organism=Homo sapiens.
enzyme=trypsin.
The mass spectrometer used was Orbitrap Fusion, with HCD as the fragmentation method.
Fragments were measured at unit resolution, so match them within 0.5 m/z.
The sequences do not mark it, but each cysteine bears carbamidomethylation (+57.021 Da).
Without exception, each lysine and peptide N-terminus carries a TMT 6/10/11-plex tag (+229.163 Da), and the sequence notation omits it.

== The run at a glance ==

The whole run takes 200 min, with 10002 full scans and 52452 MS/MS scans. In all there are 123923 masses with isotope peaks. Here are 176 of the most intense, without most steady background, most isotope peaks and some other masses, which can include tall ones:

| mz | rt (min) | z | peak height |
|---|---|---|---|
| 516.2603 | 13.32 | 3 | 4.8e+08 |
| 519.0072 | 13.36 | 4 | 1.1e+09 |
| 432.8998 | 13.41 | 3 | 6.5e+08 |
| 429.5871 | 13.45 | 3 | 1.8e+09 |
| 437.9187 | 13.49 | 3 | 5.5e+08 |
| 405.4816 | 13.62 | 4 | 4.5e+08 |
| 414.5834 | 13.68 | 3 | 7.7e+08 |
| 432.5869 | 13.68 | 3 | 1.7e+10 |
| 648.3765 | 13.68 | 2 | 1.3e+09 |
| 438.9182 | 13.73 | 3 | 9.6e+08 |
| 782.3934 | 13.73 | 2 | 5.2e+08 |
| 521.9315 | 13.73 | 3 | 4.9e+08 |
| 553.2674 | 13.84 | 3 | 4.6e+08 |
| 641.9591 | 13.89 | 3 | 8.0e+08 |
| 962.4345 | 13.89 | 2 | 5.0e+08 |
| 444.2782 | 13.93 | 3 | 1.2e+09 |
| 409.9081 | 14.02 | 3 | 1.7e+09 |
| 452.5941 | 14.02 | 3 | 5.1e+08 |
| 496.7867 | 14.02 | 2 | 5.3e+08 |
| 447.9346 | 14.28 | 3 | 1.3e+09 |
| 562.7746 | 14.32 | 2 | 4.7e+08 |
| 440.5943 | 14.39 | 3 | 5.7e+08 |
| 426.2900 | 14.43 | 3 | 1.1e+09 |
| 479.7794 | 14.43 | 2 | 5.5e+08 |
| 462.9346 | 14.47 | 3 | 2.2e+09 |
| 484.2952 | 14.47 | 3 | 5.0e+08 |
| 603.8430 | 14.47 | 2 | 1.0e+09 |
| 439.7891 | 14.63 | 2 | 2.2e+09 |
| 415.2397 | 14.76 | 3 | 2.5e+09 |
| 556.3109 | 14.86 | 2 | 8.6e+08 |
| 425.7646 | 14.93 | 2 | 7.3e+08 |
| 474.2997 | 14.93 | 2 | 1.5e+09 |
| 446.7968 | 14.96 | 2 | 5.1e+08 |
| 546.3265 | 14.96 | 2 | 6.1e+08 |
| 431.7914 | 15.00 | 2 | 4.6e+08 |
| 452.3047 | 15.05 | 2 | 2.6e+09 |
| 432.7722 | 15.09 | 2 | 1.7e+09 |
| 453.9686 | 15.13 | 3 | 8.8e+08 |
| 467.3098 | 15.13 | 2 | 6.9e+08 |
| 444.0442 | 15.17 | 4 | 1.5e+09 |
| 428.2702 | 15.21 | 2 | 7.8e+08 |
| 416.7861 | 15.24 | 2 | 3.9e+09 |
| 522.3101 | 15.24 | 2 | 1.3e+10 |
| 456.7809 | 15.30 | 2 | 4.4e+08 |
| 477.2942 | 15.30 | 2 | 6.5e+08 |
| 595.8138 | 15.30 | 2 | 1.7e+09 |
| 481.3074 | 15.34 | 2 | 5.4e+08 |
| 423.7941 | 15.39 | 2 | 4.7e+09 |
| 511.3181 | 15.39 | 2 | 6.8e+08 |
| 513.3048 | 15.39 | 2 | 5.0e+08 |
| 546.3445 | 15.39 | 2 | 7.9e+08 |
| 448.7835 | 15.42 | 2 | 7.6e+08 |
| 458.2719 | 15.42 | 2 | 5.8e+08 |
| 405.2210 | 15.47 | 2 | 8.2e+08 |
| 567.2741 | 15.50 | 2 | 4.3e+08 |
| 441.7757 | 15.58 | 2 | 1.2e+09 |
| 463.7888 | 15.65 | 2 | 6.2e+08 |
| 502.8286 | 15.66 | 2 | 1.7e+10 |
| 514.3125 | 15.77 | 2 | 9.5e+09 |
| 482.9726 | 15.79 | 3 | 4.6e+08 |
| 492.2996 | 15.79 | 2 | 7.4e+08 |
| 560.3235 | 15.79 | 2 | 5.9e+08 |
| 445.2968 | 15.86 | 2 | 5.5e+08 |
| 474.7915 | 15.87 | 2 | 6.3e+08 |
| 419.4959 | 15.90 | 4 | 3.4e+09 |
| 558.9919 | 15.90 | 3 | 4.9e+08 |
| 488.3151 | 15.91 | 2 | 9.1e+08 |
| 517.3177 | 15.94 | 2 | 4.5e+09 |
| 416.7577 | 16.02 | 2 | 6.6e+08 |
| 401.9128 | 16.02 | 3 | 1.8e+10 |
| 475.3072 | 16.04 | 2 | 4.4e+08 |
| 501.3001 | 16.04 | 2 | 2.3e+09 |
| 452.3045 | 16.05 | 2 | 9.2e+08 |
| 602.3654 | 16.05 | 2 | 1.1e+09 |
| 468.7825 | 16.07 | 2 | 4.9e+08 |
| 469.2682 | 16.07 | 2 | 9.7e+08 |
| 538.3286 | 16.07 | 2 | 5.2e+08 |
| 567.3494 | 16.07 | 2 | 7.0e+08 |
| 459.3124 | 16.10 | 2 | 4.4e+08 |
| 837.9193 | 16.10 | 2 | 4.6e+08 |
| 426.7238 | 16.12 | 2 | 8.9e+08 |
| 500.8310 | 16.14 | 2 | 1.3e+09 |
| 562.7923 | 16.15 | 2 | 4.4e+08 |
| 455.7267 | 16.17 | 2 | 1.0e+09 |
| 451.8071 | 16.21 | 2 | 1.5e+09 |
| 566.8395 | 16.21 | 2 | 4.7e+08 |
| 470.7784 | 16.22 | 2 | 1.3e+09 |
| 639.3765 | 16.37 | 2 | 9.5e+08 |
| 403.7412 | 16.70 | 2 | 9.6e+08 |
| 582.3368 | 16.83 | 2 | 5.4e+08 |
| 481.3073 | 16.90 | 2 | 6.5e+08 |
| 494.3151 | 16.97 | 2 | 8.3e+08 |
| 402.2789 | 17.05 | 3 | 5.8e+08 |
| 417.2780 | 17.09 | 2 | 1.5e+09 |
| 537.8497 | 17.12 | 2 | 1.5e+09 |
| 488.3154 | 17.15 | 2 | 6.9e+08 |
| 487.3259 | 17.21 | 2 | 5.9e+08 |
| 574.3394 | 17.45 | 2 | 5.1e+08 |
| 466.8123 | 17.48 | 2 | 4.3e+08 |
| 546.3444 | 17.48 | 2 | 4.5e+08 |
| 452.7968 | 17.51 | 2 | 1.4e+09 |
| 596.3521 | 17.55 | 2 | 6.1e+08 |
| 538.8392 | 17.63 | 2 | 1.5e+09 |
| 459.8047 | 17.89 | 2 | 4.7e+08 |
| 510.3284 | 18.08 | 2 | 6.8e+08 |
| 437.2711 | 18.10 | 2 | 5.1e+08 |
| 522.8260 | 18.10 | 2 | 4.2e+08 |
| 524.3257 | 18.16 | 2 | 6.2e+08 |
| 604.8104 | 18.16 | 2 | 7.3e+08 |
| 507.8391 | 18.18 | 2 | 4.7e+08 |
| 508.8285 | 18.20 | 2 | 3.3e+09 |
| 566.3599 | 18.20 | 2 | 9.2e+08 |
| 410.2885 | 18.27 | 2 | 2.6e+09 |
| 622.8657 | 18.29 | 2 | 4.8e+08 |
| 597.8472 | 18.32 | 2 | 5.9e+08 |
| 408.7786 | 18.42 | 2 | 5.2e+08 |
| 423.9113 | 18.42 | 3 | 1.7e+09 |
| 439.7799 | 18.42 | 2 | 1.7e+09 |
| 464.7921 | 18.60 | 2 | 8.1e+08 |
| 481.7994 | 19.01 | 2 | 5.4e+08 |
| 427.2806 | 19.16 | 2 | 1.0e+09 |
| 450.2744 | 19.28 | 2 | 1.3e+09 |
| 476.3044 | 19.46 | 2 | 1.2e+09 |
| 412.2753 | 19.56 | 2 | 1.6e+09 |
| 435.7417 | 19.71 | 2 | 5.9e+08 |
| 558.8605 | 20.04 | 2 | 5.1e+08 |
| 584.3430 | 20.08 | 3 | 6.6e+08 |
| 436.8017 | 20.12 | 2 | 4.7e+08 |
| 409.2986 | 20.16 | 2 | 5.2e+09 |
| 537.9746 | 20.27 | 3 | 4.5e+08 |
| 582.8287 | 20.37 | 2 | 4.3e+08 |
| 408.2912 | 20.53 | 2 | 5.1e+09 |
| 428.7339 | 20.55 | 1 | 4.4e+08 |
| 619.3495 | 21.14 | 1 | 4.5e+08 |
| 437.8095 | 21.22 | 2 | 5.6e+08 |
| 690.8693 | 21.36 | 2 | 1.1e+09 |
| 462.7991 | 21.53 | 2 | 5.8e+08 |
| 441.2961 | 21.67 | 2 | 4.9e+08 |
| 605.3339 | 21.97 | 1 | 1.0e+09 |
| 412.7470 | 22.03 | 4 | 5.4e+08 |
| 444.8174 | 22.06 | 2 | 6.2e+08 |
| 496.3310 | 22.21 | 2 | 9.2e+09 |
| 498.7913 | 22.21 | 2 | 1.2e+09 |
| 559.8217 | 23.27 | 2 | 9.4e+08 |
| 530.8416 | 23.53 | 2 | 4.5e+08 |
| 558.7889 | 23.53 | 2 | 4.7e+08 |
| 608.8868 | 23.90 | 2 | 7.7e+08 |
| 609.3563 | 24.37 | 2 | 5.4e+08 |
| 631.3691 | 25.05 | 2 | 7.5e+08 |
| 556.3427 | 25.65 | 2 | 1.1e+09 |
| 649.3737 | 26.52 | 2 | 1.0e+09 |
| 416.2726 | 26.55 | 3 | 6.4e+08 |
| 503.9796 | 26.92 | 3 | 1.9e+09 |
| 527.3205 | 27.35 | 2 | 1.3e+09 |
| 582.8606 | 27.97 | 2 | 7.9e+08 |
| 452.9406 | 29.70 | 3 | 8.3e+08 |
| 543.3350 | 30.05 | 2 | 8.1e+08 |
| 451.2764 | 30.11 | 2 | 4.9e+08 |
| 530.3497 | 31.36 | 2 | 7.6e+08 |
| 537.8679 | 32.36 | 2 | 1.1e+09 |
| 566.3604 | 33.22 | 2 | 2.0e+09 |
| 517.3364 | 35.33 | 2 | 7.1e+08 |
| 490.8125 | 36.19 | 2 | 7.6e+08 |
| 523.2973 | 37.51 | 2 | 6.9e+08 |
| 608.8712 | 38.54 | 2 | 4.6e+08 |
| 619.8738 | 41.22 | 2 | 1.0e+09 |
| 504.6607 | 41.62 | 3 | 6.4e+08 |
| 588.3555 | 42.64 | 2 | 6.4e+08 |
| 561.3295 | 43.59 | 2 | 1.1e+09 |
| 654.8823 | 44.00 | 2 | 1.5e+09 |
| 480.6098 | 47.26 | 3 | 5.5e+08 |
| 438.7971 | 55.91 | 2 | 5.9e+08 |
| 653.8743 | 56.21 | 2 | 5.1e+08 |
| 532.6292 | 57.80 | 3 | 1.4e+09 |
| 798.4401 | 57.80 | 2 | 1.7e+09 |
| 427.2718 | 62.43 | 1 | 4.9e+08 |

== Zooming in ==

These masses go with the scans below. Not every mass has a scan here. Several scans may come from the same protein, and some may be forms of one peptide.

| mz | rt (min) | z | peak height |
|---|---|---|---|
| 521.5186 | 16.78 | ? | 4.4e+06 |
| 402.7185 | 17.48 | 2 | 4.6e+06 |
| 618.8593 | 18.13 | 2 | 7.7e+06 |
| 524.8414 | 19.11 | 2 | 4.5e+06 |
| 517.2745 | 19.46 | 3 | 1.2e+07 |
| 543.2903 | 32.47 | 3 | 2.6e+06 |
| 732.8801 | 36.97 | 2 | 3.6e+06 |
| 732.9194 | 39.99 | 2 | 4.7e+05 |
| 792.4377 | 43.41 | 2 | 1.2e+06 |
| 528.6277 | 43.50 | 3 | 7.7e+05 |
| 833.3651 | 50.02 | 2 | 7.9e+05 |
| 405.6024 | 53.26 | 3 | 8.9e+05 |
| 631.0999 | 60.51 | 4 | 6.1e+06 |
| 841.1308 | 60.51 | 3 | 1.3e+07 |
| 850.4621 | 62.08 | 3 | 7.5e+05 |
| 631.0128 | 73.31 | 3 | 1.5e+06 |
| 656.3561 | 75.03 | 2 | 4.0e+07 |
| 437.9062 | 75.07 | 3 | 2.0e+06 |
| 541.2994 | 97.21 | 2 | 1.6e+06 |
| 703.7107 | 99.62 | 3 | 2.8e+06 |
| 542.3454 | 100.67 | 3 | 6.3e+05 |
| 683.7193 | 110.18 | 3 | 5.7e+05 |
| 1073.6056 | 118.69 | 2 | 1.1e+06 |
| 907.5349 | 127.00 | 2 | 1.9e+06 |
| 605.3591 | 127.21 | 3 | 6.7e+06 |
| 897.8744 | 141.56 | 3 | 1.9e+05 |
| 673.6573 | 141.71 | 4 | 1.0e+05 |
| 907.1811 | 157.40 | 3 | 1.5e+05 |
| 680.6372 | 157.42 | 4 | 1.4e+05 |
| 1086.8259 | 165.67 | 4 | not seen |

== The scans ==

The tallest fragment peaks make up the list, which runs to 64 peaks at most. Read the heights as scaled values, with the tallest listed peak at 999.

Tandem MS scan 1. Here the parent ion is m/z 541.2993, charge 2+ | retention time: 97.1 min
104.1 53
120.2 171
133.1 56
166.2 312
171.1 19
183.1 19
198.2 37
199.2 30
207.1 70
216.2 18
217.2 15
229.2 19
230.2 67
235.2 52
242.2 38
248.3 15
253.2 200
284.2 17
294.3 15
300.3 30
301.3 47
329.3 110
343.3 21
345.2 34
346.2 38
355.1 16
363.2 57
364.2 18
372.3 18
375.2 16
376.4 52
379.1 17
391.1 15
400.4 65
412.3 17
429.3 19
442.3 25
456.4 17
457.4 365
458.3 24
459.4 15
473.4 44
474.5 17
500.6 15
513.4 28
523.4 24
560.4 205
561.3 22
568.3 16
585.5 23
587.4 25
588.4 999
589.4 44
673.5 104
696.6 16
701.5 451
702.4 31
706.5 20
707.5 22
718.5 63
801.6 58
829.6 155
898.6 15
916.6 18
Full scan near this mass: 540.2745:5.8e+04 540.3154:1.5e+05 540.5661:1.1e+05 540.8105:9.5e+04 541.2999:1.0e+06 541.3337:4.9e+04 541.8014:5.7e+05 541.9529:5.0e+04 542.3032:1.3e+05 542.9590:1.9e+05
Proposed peptide: VAGMLQSF
Reliability: 0.99
Alternative assignments: none found
Peak identities:
imm M	104.1
imm F	120.2
y1	166.2
y2-H2O	235.2
y2	253.2
a1	301.3
b1	329.3
y3-H2O	363.2
y3-H2O 13C	364.2
b2	400.4
b3	457.4
b3 13C	458.3
a4	560.4
b4	588.4
b4 13C	589.4
a5	673.5
b5	701.5
b5 13C	702.4
a6	801.6
b6	829.6
b7	916.6

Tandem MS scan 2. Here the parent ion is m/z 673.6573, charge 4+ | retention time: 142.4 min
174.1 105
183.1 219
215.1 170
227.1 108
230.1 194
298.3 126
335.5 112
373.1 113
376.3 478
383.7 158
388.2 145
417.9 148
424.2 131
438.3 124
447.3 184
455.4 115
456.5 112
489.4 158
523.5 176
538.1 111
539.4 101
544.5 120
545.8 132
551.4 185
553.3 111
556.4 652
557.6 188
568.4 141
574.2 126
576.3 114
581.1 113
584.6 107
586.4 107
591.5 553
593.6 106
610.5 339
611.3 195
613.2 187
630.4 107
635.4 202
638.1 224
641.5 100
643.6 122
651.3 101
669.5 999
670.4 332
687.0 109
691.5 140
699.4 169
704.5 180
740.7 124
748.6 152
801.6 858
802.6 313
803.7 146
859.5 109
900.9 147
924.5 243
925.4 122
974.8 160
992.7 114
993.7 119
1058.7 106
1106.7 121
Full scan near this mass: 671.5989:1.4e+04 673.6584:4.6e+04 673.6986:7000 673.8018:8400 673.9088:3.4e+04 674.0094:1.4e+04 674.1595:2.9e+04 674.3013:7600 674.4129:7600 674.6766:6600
Proposed peptide: VLNLPPENLITSISAVPISQK
Reliability: 0.99
Alternative assignments: none found
Peak identities:
y1	376.3
b3-NH3	539.4
b3	556.4
b3 13C	557.6
y9 2+	586.4
y3	591.5
b9 2+	610.5
a4	641.5
y4	704.5
y5	801.6
y5 13C	802.6
b7	992.7
y8	1058.7
b8	1106.7

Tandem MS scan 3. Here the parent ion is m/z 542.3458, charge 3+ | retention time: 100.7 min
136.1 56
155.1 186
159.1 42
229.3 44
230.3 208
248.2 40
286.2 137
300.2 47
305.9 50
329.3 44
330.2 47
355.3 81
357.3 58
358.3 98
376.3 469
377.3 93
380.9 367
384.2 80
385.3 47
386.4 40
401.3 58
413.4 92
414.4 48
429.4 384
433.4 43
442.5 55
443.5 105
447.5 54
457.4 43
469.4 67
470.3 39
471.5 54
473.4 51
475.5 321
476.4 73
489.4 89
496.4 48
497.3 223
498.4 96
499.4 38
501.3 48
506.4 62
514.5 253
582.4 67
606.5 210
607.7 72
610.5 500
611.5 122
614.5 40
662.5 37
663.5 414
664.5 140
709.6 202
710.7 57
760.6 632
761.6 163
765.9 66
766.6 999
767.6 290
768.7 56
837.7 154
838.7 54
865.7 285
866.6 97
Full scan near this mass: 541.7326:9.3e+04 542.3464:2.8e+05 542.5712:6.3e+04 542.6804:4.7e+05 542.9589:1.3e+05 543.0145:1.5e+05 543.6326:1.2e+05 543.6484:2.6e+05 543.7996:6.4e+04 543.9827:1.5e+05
Proposed peptide: PGLLVGVPGMVK
Reliability: 0.99
Alternative assignments: none found
Peak identities:
b5 2+	355.3
y1-H2O	358.3
y1	376.3
y1 13C	377.3
y5 2+	380.9
b2	384.2
b7 2+	433.4
y2-H2O	457.4
a3	469.4
y2	475.5
y2 13C	476.4
b3	497.3
b3 13C	498.4
y3	606.5
b4	610.5
b4 13C	611.5
y4	663.5
y4 13C	664.5
b5	709.6
b5 13C	710.7
y5	760.6
y5 13C	761.6
b6	766.6
b6 13C	767.6
b7	865.7
b7 13C	866.6

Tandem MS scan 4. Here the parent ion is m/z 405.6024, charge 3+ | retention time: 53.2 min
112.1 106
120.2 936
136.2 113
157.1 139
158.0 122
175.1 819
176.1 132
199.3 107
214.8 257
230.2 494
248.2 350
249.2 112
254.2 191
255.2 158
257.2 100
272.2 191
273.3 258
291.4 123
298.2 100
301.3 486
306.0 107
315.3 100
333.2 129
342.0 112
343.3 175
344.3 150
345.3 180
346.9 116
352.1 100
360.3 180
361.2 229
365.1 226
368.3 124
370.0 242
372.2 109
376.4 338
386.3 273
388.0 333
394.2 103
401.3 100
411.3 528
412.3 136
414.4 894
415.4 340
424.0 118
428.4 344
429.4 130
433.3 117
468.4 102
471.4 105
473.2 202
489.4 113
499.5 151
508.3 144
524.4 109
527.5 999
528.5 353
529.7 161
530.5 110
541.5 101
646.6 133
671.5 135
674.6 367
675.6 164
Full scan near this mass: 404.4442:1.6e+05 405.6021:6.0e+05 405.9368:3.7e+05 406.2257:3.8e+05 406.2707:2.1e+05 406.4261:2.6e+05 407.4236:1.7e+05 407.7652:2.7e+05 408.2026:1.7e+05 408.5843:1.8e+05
Proposed peptide: ALLFIPRR
Reliability: 0.99
Alternative assignments: none found
Peak identities:
imm F	120.2
y1	175.1
a1	273.3
b1	301.3
a2	386.3
y6 2+	401.3
b2	414.4
b2 13C	415.4
y3	428.4
y3 13C	429.4
a3	499.5
b3	527.5
b3 13C	528.5
b4	674.6
b4 13C	675.6

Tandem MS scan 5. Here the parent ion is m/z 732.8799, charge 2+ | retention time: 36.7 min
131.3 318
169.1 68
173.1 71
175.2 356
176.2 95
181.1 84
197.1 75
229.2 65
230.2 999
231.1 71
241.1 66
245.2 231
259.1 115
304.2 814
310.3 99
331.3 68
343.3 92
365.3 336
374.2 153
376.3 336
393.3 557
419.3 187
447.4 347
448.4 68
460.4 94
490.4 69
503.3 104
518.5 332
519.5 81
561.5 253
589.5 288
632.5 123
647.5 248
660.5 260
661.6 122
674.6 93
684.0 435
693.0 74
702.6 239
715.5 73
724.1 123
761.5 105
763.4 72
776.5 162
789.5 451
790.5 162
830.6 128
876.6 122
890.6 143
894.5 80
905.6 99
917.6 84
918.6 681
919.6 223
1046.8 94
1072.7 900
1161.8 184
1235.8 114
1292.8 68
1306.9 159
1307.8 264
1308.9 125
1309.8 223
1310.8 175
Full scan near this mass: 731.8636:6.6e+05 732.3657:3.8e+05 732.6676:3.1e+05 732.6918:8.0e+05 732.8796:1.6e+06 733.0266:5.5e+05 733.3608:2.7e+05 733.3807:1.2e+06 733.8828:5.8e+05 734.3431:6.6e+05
Proposed peptide: YPVIQTDDER
Reliability: 0.99
Alternative assignments: none found
Peak identities:
y1	175.2
y2	304.2
a1	365.3
b1	393.3
y3	419.3
b2	490.4
a3	561.5
b3	589.5
a4	674.6
b4	702.6
precursor-H2O 2+	724.1
y6	763.4
b5	830.6
y7	876.6
b7	1046.8
y9	1072.7
b8	1161.8

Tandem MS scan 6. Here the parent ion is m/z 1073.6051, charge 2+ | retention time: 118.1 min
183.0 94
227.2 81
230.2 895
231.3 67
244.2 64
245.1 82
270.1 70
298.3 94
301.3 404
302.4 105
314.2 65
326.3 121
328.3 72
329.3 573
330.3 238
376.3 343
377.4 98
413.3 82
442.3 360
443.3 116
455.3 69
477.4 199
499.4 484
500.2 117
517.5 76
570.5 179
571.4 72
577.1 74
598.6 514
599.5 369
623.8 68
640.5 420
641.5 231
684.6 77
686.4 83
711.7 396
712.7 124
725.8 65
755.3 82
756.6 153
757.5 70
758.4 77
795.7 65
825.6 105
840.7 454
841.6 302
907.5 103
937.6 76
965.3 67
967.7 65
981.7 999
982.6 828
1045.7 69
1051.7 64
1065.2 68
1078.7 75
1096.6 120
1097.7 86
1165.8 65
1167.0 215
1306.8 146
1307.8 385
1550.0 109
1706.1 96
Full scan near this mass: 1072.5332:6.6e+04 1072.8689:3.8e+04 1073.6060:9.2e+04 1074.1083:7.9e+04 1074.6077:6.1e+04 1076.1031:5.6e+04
Proposed peptide: VIGVLEPLDPEDYTK
Reliability: 0.99
Alternative assignments: none found
Peak identities:
a1	301.3
b1	329.3
y1	376.3
y1 13C	377.4
b2	442.3
b2 13C	443.3
y2	477.4
b3	499.4
b3 13C	500.2
a4	570.5
b4	598.6
y3	640.5
y3 13C	641.5
b5	711.7
b5 13C	712.7
y4	755.3
b6	840.7
b6 13C	841.6
b7	937.6
y6	981.7
y7-H2O	1078.7
y7	1096.6
y7 13C	1097.7
b9	1165.8
y9	1306.8

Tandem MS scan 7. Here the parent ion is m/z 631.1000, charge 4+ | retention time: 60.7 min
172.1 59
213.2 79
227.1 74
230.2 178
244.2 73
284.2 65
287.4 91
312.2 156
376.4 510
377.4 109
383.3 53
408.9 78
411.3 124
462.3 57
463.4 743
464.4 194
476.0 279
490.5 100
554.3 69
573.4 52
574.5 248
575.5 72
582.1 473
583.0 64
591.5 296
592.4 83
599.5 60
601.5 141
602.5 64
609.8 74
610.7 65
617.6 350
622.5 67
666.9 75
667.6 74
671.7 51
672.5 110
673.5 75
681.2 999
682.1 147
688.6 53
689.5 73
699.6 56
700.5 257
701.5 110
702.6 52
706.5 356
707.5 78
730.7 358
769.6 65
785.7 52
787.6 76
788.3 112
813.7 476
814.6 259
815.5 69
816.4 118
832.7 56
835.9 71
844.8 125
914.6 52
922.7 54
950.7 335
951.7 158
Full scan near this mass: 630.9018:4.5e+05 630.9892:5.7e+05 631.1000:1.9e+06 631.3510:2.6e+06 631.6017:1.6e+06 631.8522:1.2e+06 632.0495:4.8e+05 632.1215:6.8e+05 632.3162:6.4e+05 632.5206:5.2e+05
Proposed peptide: SLGNVIHPDVVVNGGQDQSK
Reliability: 0.99
Alternative assignments: none found
Peak identities:
y1	376.4
y1 13C	377.4
y2	463.4
y2 13C	464.4
b7 2+	476.0
y3-NH3	574.5
y3-NH3 13C	575.5
b9 2+	582.1
y3	591.5
y3 13C	592.4
b4	601.5
b4 13C	602.5
b11 2+	681.2
y4-NH3	689.5
b5	700.5
b5 13C	701.5
y4	706.5
y4 13C	707.5
b12 2+	730.7
b13 2+	787.6
b6	813.7
b6 13C	814.6
b14 2+	816.4
b15 2+	844.8
a7	922.7
b7	950.7
b7 13C	951.7

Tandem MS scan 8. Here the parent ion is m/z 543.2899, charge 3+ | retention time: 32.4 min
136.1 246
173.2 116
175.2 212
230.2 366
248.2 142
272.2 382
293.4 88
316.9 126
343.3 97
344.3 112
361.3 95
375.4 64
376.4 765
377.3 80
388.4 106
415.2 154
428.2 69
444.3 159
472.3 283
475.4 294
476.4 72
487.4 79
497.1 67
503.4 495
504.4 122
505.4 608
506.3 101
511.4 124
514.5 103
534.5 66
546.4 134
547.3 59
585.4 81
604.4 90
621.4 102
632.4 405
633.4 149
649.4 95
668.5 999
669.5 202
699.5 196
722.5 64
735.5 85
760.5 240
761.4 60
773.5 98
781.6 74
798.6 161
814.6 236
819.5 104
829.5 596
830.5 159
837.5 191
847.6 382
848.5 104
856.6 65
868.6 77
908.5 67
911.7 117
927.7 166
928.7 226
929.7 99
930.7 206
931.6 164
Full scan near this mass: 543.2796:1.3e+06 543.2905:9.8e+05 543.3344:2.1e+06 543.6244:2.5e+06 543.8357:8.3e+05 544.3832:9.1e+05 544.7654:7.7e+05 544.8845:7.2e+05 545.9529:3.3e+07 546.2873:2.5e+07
Proposed peptide: SADEQSIYEK
Reliability: 0.99
Alternative assignments: none found
Peak identities:
imm Y	136.1
y1	376.4
y1 13C	377.3
b2	388.4
a3	475.4
y2-H2O	487.4
b3	503.4
b3 13C	504.4
y2	505.4
y2 13C	506.3
a4	604.4
b4	632.4
b4 13C	633.4
y3	668.5
y3 13C	669.5
b5	760.5
b5 13C	761.4
y4	781.6
b6-H2O	829.5
b6-H2O 13C	830.5
b6	847.6
b6 13C	848.5
y5	868.6

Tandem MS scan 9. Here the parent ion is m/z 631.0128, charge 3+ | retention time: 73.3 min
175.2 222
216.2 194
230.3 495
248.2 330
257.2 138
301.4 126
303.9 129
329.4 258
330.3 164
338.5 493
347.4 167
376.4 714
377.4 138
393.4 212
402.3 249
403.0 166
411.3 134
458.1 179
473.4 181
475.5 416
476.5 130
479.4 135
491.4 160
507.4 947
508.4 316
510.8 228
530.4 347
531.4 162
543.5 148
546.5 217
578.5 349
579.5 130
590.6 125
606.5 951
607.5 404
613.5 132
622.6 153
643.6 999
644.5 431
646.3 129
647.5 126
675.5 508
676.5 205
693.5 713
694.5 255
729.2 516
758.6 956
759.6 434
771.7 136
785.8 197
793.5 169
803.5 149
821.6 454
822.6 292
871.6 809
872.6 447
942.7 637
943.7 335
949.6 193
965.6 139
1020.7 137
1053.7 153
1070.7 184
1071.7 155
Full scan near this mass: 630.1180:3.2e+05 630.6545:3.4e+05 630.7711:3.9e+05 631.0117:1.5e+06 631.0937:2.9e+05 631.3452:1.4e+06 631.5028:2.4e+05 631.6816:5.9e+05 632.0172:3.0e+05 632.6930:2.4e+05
Proposed peptide: YNVSQQALDLQNLR
Reliability: 0.99
Alternative assignments: none found
Peak identities:
y1	175.2
b1	393.4
y3	402.3
a2	479.4
b2	507.4
b2 13C	508.4
b7 2+	510.8
y4	530.4
y4 13C	531.4
a3	578.5
b3	606.5
b3 13C	607.5
y5 or y11 2+	643.6
b4-H2O	675.5
b4	693.5
b4 13C	694.5
y6	758.6
y6 13C	759.6
a5 or b12-H2O 2+	793.5
b5-H2O	803.5
b5	821.6
b5 13C	822.6
y7	871.6
y7 13C	872.6
y8	942.7
y8 13C	943.7
b6	949.6
b7	1020.7
y9-NH3	1053.7
y9	1070.7
y9 13C	1071.7

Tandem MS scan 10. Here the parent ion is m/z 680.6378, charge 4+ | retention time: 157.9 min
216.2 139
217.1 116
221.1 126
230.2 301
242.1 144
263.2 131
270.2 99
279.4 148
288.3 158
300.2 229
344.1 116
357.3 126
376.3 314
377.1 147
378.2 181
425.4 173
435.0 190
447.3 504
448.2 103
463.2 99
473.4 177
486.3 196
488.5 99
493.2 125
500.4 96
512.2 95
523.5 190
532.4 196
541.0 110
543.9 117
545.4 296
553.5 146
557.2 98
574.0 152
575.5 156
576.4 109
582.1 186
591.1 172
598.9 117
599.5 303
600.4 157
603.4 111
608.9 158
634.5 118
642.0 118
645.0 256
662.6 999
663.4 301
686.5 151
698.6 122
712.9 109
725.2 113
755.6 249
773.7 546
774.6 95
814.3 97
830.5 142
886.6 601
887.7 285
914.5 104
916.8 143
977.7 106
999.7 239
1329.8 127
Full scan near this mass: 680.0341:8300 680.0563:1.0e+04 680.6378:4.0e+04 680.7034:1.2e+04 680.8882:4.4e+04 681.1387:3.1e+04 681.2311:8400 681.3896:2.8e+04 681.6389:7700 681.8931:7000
Proposed peptide: QQLSSLITDLQSSISNLSQAK
Reliability: 0.99
Alternative assignments: none found
Peak identities:
y3 2+	288.3
y1	376.3
y2	447.3
y2 13C	448.2
b2	486.3
y8 2+	545.4
y3	575.5
b3	599.5
b3 13C	600.4
y4	662.6
y4 13C	663.4
b4	686.5
b5-H2O	755.6
b5	773.7
b5 13C	774.6
b6	886.6
b6 13C	887.7
b7	999.7

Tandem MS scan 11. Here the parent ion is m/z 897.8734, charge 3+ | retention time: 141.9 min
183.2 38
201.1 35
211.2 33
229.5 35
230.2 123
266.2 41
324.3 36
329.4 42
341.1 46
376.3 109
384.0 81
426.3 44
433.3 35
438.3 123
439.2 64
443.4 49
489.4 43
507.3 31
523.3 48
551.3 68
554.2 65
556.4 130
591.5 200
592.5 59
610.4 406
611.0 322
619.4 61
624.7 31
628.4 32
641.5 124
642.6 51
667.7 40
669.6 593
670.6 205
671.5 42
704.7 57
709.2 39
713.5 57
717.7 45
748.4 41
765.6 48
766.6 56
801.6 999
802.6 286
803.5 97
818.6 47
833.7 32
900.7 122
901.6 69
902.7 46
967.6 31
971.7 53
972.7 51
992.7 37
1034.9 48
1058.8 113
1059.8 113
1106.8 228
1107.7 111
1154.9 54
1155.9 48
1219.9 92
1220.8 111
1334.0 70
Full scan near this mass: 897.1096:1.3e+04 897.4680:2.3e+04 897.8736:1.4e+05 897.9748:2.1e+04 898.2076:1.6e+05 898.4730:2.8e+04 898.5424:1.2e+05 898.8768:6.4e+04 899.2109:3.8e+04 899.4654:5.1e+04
Same neutral mass as scan 2, at another charge. Recurring here: scan 2's b7, b8, b9 2+, y1, y3, y4, y5 and y8.
Proposed peptide: VLNLPPENLITSISAVPISQK
Reliability: 0.98
Alternative assignments: none found
Peak identities:
b1	329.4
y1	376.3
b5 2+	384.0
b3	556.4
y3	591.5
y3 13C	592.5
b9 2+	610.4
a4	641.5
b4	669.6
b4 13C	670.6
y4	704.7
b11 2+	717.7
b5	766.6
y5	801.6
y5 13C	802.6
y6	900.7
y6 13C	901.6
y7	971.7
b7	992.7
y8	1058.8
b8	1106.8
b8 13C	1107.7
b9	1219.9

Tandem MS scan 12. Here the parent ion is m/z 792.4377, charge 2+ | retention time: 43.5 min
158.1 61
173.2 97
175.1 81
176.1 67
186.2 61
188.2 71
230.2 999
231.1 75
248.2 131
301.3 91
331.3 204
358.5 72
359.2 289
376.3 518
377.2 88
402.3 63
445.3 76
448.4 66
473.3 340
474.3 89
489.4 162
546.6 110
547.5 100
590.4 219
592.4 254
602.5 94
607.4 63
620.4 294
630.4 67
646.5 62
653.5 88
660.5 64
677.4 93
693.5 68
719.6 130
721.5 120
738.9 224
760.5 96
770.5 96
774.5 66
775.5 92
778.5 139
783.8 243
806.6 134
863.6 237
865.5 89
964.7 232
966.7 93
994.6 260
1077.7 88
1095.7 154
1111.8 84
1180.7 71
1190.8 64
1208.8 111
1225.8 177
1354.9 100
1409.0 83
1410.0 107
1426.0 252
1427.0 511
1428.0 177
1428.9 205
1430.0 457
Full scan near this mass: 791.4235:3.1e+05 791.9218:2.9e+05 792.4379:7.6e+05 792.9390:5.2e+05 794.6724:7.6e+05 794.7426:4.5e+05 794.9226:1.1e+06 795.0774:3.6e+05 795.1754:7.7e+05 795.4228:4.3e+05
Proposed peptide: ENFTGSETLK
Reliability: 0.99
Alternative assignments: none found
Peak identities:
a1	331.3
y1-H2O	358.5
b1	359.2
y1	376.3
y1 13C	377.2
a2	445.3
b2	473.3
b2 13C	474.3
y2	489.4
y3	590.4
a3	592.4
b3-H2O	602.5
b3	620.4
a4	693.5
y4	719.6
b4	721.5
b5-H2O	760.5
b5	778.5
precursor-H2O 2+	783.8
y5	806.6
y6	863.6
b6	865.5
y7	964.7
b7	994.6
b8-H2O	1077.7
b8	1095.7
y8	1111.8
a9	1180.7
b9-H2O	1190.8
b9 or y9-NH3	1208.8
y9	1225.8

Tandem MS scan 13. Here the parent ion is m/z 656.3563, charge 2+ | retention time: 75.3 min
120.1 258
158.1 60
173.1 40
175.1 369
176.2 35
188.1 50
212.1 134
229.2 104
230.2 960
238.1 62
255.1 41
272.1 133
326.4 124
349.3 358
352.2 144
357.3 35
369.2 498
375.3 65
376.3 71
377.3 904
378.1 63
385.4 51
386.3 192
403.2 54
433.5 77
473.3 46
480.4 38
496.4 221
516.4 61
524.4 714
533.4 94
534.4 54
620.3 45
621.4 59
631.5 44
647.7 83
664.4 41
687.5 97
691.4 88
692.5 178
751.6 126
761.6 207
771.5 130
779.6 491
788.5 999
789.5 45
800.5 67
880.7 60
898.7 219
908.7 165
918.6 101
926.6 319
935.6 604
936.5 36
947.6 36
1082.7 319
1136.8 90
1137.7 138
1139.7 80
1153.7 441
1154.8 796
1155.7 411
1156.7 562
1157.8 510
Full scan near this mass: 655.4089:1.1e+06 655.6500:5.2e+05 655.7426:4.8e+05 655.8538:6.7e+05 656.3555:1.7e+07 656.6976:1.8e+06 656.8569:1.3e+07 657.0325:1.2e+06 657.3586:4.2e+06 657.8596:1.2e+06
Proposed peptide: FFPASFPNR
Reliability: 0.99
Alternative assignments: none found
Peak identities:
imm F	120.1
y1-NH3	158.1
y1	175.1
y2-NH3	272.1
a1	349.3
y3-NH3	369.2
b1	377.3
y3	386.3
a2	496.4
y4-NH3	516.4
b2	524.4
y4	533.4
y5	620.3
b3	621.4
precursor-H2O 2+	647.7
a4	664.4
y6	691.4
b4	692.5
b5-H2O	761.6
y7-NH3	771.5
b5	779.6
y7	788.5
y7 13C	789.5
b6-H2O	908.7
y8-NH3	918.6
b6	926.6
y8	935.6
y8 13C	936.5
b8	1137.7

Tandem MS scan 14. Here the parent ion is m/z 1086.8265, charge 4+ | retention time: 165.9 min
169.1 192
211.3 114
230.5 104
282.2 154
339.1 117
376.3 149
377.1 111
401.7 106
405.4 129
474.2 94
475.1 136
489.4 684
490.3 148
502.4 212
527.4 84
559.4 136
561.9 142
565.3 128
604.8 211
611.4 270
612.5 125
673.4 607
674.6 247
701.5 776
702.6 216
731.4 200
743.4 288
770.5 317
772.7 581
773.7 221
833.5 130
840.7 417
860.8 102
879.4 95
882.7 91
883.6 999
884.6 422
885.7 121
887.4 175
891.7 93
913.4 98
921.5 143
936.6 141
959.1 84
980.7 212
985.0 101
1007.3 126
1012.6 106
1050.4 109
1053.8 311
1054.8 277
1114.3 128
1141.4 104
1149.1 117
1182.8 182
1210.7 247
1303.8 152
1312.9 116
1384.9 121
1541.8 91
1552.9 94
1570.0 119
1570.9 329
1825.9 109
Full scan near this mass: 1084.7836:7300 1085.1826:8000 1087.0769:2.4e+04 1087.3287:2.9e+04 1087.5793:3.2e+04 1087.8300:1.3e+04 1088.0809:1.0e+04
Proposed peptide: AVSADPLPPPPLPLQPPFGPDFYSSDTEEPAIAPDLK
Reliability: 0.90
Alternative assignments: none found
Peak identities:
y1	376.3
y2	489.4
y2 13C	490.3
y8 2+	527.4
b5	673.4
y4	701.5
y4 13C	702.6
b6	770.5
y5	772.7
y5 13C	773.7
b7	883.6
b7 13C	884.6
b8	980.7
y8	1053.8
y19 2+	1141.4
y9	1182.8
b12	1384.9

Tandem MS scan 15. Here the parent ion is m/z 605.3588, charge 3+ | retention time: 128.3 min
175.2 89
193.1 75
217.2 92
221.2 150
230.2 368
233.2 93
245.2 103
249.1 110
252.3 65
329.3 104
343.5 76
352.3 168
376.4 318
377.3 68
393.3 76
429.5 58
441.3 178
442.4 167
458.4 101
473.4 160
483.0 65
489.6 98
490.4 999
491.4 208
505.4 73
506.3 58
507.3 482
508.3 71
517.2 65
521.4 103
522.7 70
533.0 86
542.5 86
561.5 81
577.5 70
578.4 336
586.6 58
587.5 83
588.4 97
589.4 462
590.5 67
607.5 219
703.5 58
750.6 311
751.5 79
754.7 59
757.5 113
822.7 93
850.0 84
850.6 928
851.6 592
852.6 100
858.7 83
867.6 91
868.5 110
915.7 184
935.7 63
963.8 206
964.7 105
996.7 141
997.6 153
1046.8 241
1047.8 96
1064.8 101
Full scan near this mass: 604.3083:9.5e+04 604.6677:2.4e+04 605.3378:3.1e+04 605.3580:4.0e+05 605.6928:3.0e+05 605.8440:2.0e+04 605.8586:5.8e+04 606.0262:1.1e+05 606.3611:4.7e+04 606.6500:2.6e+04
Proposed peptide: YNVPFLTFINK
Reliability: 0.99
Alternative assignments: none found
Peak identities:
y1	376.4
y1 13C	377.3
b1	393.3
y2-NH3 or b6-H2O 2+	473.4
y6 2+	483.0
y2	490.4
y2 13C	491.4
b2	507.3
b2 13C	508.3
b7 2+	533.0
a3	578.4
b3-H2O	588.4
b3-NH3	589.4
b3-NH3 13C	590.5
b4	703.5
y4	750.6
y4 13C	751.5
b5	850.6
b6	963.8
b7	1064.8

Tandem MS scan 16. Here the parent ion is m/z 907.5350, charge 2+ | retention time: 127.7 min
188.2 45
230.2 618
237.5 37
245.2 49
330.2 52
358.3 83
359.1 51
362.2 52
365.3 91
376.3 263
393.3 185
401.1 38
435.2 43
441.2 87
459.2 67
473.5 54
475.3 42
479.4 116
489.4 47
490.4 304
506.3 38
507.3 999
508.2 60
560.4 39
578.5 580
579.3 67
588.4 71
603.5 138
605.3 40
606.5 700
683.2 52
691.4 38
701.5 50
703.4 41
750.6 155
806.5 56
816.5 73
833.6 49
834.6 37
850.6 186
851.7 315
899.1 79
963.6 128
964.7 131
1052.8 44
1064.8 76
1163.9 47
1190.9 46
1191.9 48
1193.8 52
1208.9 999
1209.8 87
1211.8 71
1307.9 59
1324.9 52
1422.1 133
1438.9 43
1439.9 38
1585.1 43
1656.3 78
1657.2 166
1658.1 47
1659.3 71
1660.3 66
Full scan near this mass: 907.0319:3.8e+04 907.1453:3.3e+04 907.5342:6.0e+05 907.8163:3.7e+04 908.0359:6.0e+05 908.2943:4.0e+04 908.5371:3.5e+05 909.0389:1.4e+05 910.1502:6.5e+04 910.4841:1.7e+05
The same neutral mass as scan 15, at another charge. Recurring here: scan 15's b1, b2, b4, b5, b6, b7, y1 and y4.
Proposed peptide: YNVPFLTFINK
Reliability: 0.99
Alternative assignments: none found
Peak identities:
y1-H2O	358.3
a1	365.3
y1	376.3
b1	393.3
a2	479.4
b2-H2O	489.4
y2 or b2-NH3	490.4
b2	507.3
b2 13C	508.2
a3	578.5
b3-H2O	588.4
y3	603.5
b3	606.5
b4	703.4
y4	750.6
b5	850.6
y5	851.7
b6	963.6
y6	964.7
b7	1064.8
y8-H2O	1190.9
y8-NH3	1191.9
b8-H2O	1193.8
y8	1208.9
y8 13C	1209.8
b8	1211.8
y9	1307.9
b9	1324.9
y10	1422.1
b10	1438.9
b10 13C	1439.9

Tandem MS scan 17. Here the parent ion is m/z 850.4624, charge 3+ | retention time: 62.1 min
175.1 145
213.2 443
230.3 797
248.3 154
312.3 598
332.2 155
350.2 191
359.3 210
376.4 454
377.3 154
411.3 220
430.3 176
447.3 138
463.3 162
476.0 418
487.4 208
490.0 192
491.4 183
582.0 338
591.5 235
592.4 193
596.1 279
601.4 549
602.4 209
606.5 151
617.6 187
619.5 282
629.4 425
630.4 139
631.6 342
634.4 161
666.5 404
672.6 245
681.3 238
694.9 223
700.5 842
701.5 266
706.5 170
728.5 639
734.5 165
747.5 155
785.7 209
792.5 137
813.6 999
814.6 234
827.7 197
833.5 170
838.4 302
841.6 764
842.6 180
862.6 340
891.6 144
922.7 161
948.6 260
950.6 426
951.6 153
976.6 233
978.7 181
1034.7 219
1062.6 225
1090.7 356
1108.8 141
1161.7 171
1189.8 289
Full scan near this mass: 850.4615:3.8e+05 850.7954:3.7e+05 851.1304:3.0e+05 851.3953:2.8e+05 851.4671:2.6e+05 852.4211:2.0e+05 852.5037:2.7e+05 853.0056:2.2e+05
Compared with scan 7, the neutral mass is about 27.99 Da heavier. The peaks in common include scan 7's b4, b5, b6, b7, b7 2+, b9 2+, b11 2+ and y1. Shifted by that mass: scan 7's y2 to 491.4, y3 to 619.5, y4 to 734.5.
Proposed peptide: SLGNVIHPDVVVNGGQDQS[Formyl]K
Reliability: 0.80
Alternative assignments: something else (prob. 0.20)
Peak identities:
y1-NH3	359.3
y1	376.4
y1 13C	377.3
b2	430.3
b7 2+	476.0
b3	487.4
y2	491.4
b9 2+	582.0
b4	601.4
b4 13C	602.4
y15 3+	617.6
y3	619.5
b10 2+	631.6
b11 2+	681.3
b5	700.5
b5 13C	701.5
y4	734.5
b6	813.6
b6 13C	814.6
y5	862.6
a7	922.7
b7	950.6
b7 13C	951.6
y7	976.6
y8	1090.7
y9	1189.8

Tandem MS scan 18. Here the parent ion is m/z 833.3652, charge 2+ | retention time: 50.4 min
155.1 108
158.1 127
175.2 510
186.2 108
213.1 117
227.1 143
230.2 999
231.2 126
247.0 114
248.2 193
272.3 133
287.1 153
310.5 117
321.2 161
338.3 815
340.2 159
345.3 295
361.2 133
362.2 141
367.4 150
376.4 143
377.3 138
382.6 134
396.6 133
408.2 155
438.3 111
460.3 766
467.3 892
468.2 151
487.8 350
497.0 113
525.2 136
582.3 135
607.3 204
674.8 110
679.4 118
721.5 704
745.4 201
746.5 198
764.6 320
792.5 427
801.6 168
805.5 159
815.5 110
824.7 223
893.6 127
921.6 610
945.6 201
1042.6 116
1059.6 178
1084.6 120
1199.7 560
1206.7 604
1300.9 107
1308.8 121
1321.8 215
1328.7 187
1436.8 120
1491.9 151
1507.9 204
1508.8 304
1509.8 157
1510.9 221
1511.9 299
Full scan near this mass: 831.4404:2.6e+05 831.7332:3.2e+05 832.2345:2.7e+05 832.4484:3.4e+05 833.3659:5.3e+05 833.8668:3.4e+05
Proposed peptide: DDFNAEYDEYR
Reliability: 0.99
Alternative assignments: none found
Peak identities:
y1-NH3	158.1
y1	175.2
y2-NH3	321.2
y2	338.3
b1	345.3
b2	460.3
y3	467.3
y3 13C	468.2
y4	582.3
b3	607.3
b4	721.5
y5	745.4
b5	792.5
precursor-H2O 2+	824.7
b6	921.6
y7	945.6
y8-NH3	1042.6
y8	1059.6
b7	1084.6
b8	1199.7
y9	1206.7
y10	1321.8
b9	1328.7
b10	1491.9

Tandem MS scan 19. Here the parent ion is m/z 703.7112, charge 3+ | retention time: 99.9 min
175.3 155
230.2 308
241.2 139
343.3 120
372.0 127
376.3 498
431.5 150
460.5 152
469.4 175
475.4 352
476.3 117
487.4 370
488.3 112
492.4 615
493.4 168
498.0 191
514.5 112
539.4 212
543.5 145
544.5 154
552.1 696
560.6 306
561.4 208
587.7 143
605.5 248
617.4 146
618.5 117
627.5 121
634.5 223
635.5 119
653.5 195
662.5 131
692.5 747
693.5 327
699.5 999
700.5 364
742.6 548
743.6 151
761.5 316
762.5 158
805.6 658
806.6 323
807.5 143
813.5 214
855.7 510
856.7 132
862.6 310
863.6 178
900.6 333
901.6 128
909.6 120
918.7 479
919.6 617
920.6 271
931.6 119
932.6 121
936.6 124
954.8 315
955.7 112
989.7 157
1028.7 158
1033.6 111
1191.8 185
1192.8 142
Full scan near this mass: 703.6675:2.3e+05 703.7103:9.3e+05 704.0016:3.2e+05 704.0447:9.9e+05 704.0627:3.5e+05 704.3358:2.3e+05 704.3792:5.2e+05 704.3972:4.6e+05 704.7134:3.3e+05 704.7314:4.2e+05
Proposed peptide: LGSPDYGNSALLSLPGYR
Reliability: 0.99
Alternative assignments: none found
Peak identities:
y1	175.3
b1	343.3
b3-H2O	469.4
y4-NH3	475.4
y4-NH3 13C	476.3
b3	487.4
b3 13C	488.3
y4	492.4
y4 13C	493.4
b9-H2O 2+	552.1
y5	605.5
y6	692.5
y6 13C	693.5
b5	699.5
b5 13C	700.5
y7	805.6
y7 13C	806.6
y16 2+	855.7
b6	862.6
b6 13C	863.6
y8	918.7
b7	919.6
b7 13C	920.6
y9	989.7
b8	1033.6
b10	1191.8
b10 13C	1192.8

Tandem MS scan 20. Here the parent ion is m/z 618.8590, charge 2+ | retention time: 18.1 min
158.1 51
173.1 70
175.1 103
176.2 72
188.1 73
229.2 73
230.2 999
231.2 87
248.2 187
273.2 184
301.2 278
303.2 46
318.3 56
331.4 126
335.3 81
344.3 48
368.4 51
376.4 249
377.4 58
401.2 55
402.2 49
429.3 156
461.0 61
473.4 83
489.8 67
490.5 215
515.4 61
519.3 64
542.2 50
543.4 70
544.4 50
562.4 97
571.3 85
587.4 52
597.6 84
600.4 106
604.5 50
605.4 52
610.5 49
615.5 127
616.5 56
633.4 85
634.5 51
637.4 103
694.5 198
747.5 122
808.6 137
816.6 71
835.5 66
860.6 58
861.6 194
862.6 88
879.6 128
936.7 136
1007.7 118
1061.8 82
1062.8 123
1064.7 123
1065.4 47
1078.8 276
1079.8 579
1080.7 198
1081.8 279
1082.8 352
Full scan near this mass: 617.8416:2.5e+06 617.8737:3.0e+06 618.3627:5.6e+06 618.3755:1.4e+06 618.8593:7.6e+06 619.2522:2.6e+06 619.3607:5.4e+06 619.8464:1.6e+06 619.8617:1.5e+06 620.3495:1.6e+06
Proposed peptide: AQNGFNK
Reliability: 0.99
Alternative assignments: none found
Peak identities:
a1	273.2
b1	301.2
y1	376.4
y1 13C	377.4
b2	429.3
y2-NH3	473.4
y2	490.5
a3	515.4
b3	543.4
b4	600.4
y3	637.4
y4	694.5
b5	747.5
y5	808.6
b6	861.6
b6 13C	862.6
y6	936.7

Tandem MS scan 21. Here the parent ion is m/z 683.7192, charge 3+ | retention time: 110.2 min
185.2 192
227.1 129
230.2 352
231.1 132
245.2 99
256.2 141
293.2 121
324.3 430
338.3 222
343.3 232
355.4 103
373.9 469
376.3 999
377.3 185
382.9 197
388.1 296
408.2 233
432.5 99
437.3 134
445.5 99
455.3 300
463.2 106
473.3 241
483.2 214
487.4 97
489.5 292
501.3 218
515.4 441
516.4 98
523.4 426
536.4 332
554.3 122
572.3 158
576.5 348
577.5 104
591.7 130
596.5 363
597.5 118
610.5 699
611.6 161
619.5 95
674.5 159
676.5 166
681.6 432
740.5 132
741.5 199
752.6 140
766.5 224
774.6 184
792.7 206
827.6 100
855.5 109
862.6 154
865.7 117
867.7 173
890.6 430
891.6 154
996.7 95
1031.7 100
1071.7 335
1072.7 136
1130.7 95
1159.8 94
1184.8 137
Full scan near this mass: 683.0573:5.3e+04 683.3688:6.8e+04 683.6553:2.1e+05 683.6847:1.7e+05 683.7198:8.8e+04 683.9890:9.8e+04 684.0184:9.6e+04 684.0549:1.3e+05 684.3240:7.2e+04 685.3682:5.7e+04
Proposed peptide: WVPENSEIVW[Trp->Kynurenin]SIK
Reliability: 0.90
Alternative assignments: none found
Peak identities:
y1	376.3
y1 13C	377.3
a2	487.4
y2	489.5
b2	515.4
b2 13C	516.4
b7 2+	536.4
y7 2+	554.3
y3	576.5
y3 13C	577.5
b4	741.5
y4	766.5
a5	827.6
b5	855.5
y5	865.7
b7	1071.7
b7 13C	1072.7
b8	1184.8

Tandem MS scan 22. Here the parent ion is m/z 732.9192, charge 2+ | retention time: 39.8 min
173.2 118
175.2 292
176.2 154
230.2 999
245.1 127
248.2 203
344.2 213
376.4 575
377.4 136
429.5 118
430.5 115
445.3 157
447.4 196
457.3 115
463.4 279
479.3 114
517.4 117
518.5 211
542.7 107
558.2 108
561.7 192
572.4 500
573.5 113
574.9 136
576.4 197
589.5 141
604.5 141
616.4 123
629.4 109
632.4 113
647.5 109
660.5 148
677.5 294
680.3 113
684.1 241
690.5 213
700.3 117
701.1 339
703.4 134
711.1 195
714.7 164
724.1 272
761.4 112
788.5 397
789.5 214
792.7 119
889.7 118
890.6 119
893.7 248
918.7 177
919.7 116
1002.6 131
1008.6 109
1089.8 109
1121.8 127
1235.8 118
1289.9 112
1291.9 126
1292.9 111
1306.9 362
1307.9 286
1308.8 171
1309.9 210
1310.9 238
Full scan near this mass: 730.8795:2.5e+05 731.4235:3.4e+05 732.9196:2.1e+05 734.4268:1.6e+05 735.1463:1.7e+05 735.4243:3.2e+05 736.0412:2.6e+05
Proposed peptide: NLDTDTISK
Reliability: 0.99
Alternative assignments: none found
Peak identities:
b1	344.2
y1	376.4
y1 13C	377.4
y2-H2O	445.3
y6 2+	447.4
b2	457.3
y2	463.4
y8 2+	561.7
b3	572.4
b3 13C	573.5
y3	576.4
y4-NH3	660.5
y4	677.5
precursor-H2O 2+	724.1
b5	788.5
b5 13C	789.5
y5	792.7
b7	1002.6
y7	1008.6

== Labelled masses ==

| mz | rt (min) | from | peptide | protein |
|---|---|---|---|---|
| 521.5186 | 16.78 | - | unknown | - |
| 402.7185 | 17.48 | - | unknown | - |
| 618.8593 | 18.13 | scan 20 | AQNGFNK | SMARCAD1 |
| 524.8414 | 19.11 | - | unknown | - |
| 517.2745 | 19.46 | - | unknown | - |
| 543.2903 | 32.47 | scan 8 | SADEQSIYEK | SMARCAD1 |
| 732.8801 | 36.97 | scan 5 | YPVIQTDDER | MARVELD2 |
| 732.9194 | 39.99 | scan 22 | NLDTDTISK | P4HA1 |
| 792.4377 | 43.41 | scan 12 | ENFTGSETLK | NXF2 (or a close relative) |
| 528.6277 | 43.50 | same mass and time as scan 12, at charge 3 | ENFTGSETLK | NXF2 (or a close relative) |
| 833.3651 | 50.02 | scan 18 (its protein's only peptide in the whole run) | DDFNAEYDEYR | ELL2 (rests on one peptide) |
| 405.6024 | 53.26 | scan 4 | ALLFIPRR | HSP90AB1 |
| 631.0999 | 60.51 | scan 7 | SLGNVIHPDVVVNGGQDQSK | IARS2 |
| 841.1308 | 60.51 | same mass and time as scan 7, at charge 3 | SLGNVIHPDVVVNGGQDQSK | IARS2 |
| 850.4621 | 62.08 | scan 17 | SLGNVIHPDVVVNGGQDQS[Formyl]K (uncertain) | IARS2, if the peptide is right |
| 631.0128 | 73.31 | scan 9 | YNVSQQALDLQNLR | NXF2 (or a close relative) |
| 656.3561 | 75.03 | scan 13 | FFPASFPNR | HM13 |
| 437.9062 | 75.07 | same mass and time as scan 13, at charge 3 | FFPASFPNR | HM13 |
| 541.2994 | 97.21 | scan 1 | VAGMLQSF | NDUFS1 |
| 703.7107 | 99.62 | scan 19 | LGSPDYGNSALLSLPGYR | NUMA1 |
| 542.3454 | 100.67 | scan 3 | PGLLVGVPGMVK | GGT7 |
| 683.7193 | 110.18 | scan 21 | WVPENSEIVW[Trp->Kynurenin]SIK | AP1M1 |
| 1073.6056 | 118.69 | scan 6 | VIGVLEPLDPEDYTK | GFM1 |
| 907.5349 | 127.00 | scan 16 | YNVPFLTFINK | GFM1 |
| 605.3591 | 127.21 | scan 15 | YNVPFLTFINK | GFM1 |
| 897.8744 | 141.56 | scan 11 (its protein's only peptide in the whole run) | VLNLPPENLITSISAVPISQK | RARS2 (rests on one peptide) |
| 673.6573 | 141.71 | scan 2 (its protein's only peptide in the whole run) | VLNLPPENLITSISAVPISQK | RARS2 (rests on one peptide) |
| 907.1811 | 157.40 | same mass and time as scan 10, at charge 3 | QQLSSLITDLQSSISNLSQAK | NUMA1 |
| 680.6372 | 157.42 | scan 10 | QQLSSLITDLQSSISNLSQAK | NUMA1 |
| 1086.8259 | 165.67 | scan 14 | AVSADPLPPPPLPLQPPFGPDFYSSDTEEPAIAPDLK | MARVELD2 |

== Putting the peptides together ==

- Scans 5 and 14: 2 peptides of MARVEL domain-containing protein 2 (MARVELD2, Q8N4S9). These scans cover residues 40-76 and 446-455 of its 558 residues.
- Scans 6, 15 and 16: 2 peptides of Elongation factor G, mitochondrial (GFM1, Q96RP9). These scans cover residues 165-175 and 552-566 of its 751 residues.
- Scans 8 and 20: 2 peptides of SWI/SNF-related matrix-associated actin-dependent regulator of chromatin subfamily A containing DEAD/H box 1 (SMARCAD1, Q9H4L7). These scans cover residues 336-342 and 696-705 of its 1026 residues.
- Scans 9 and 12: 2 peptides of Nuclear RNA export factor 2 (NXF2, Q9GZY0). These scans cover residues 225-238 and 380-389 of its 626 residues. Each could also come from a close relative.
- Scans 10 and 19: 2 peptides of Nuclear mitotic apparatus protein 1 (NUMA1, Q14980). These scans cover residues 462-482 and 1860-1877 of its 2115 residues.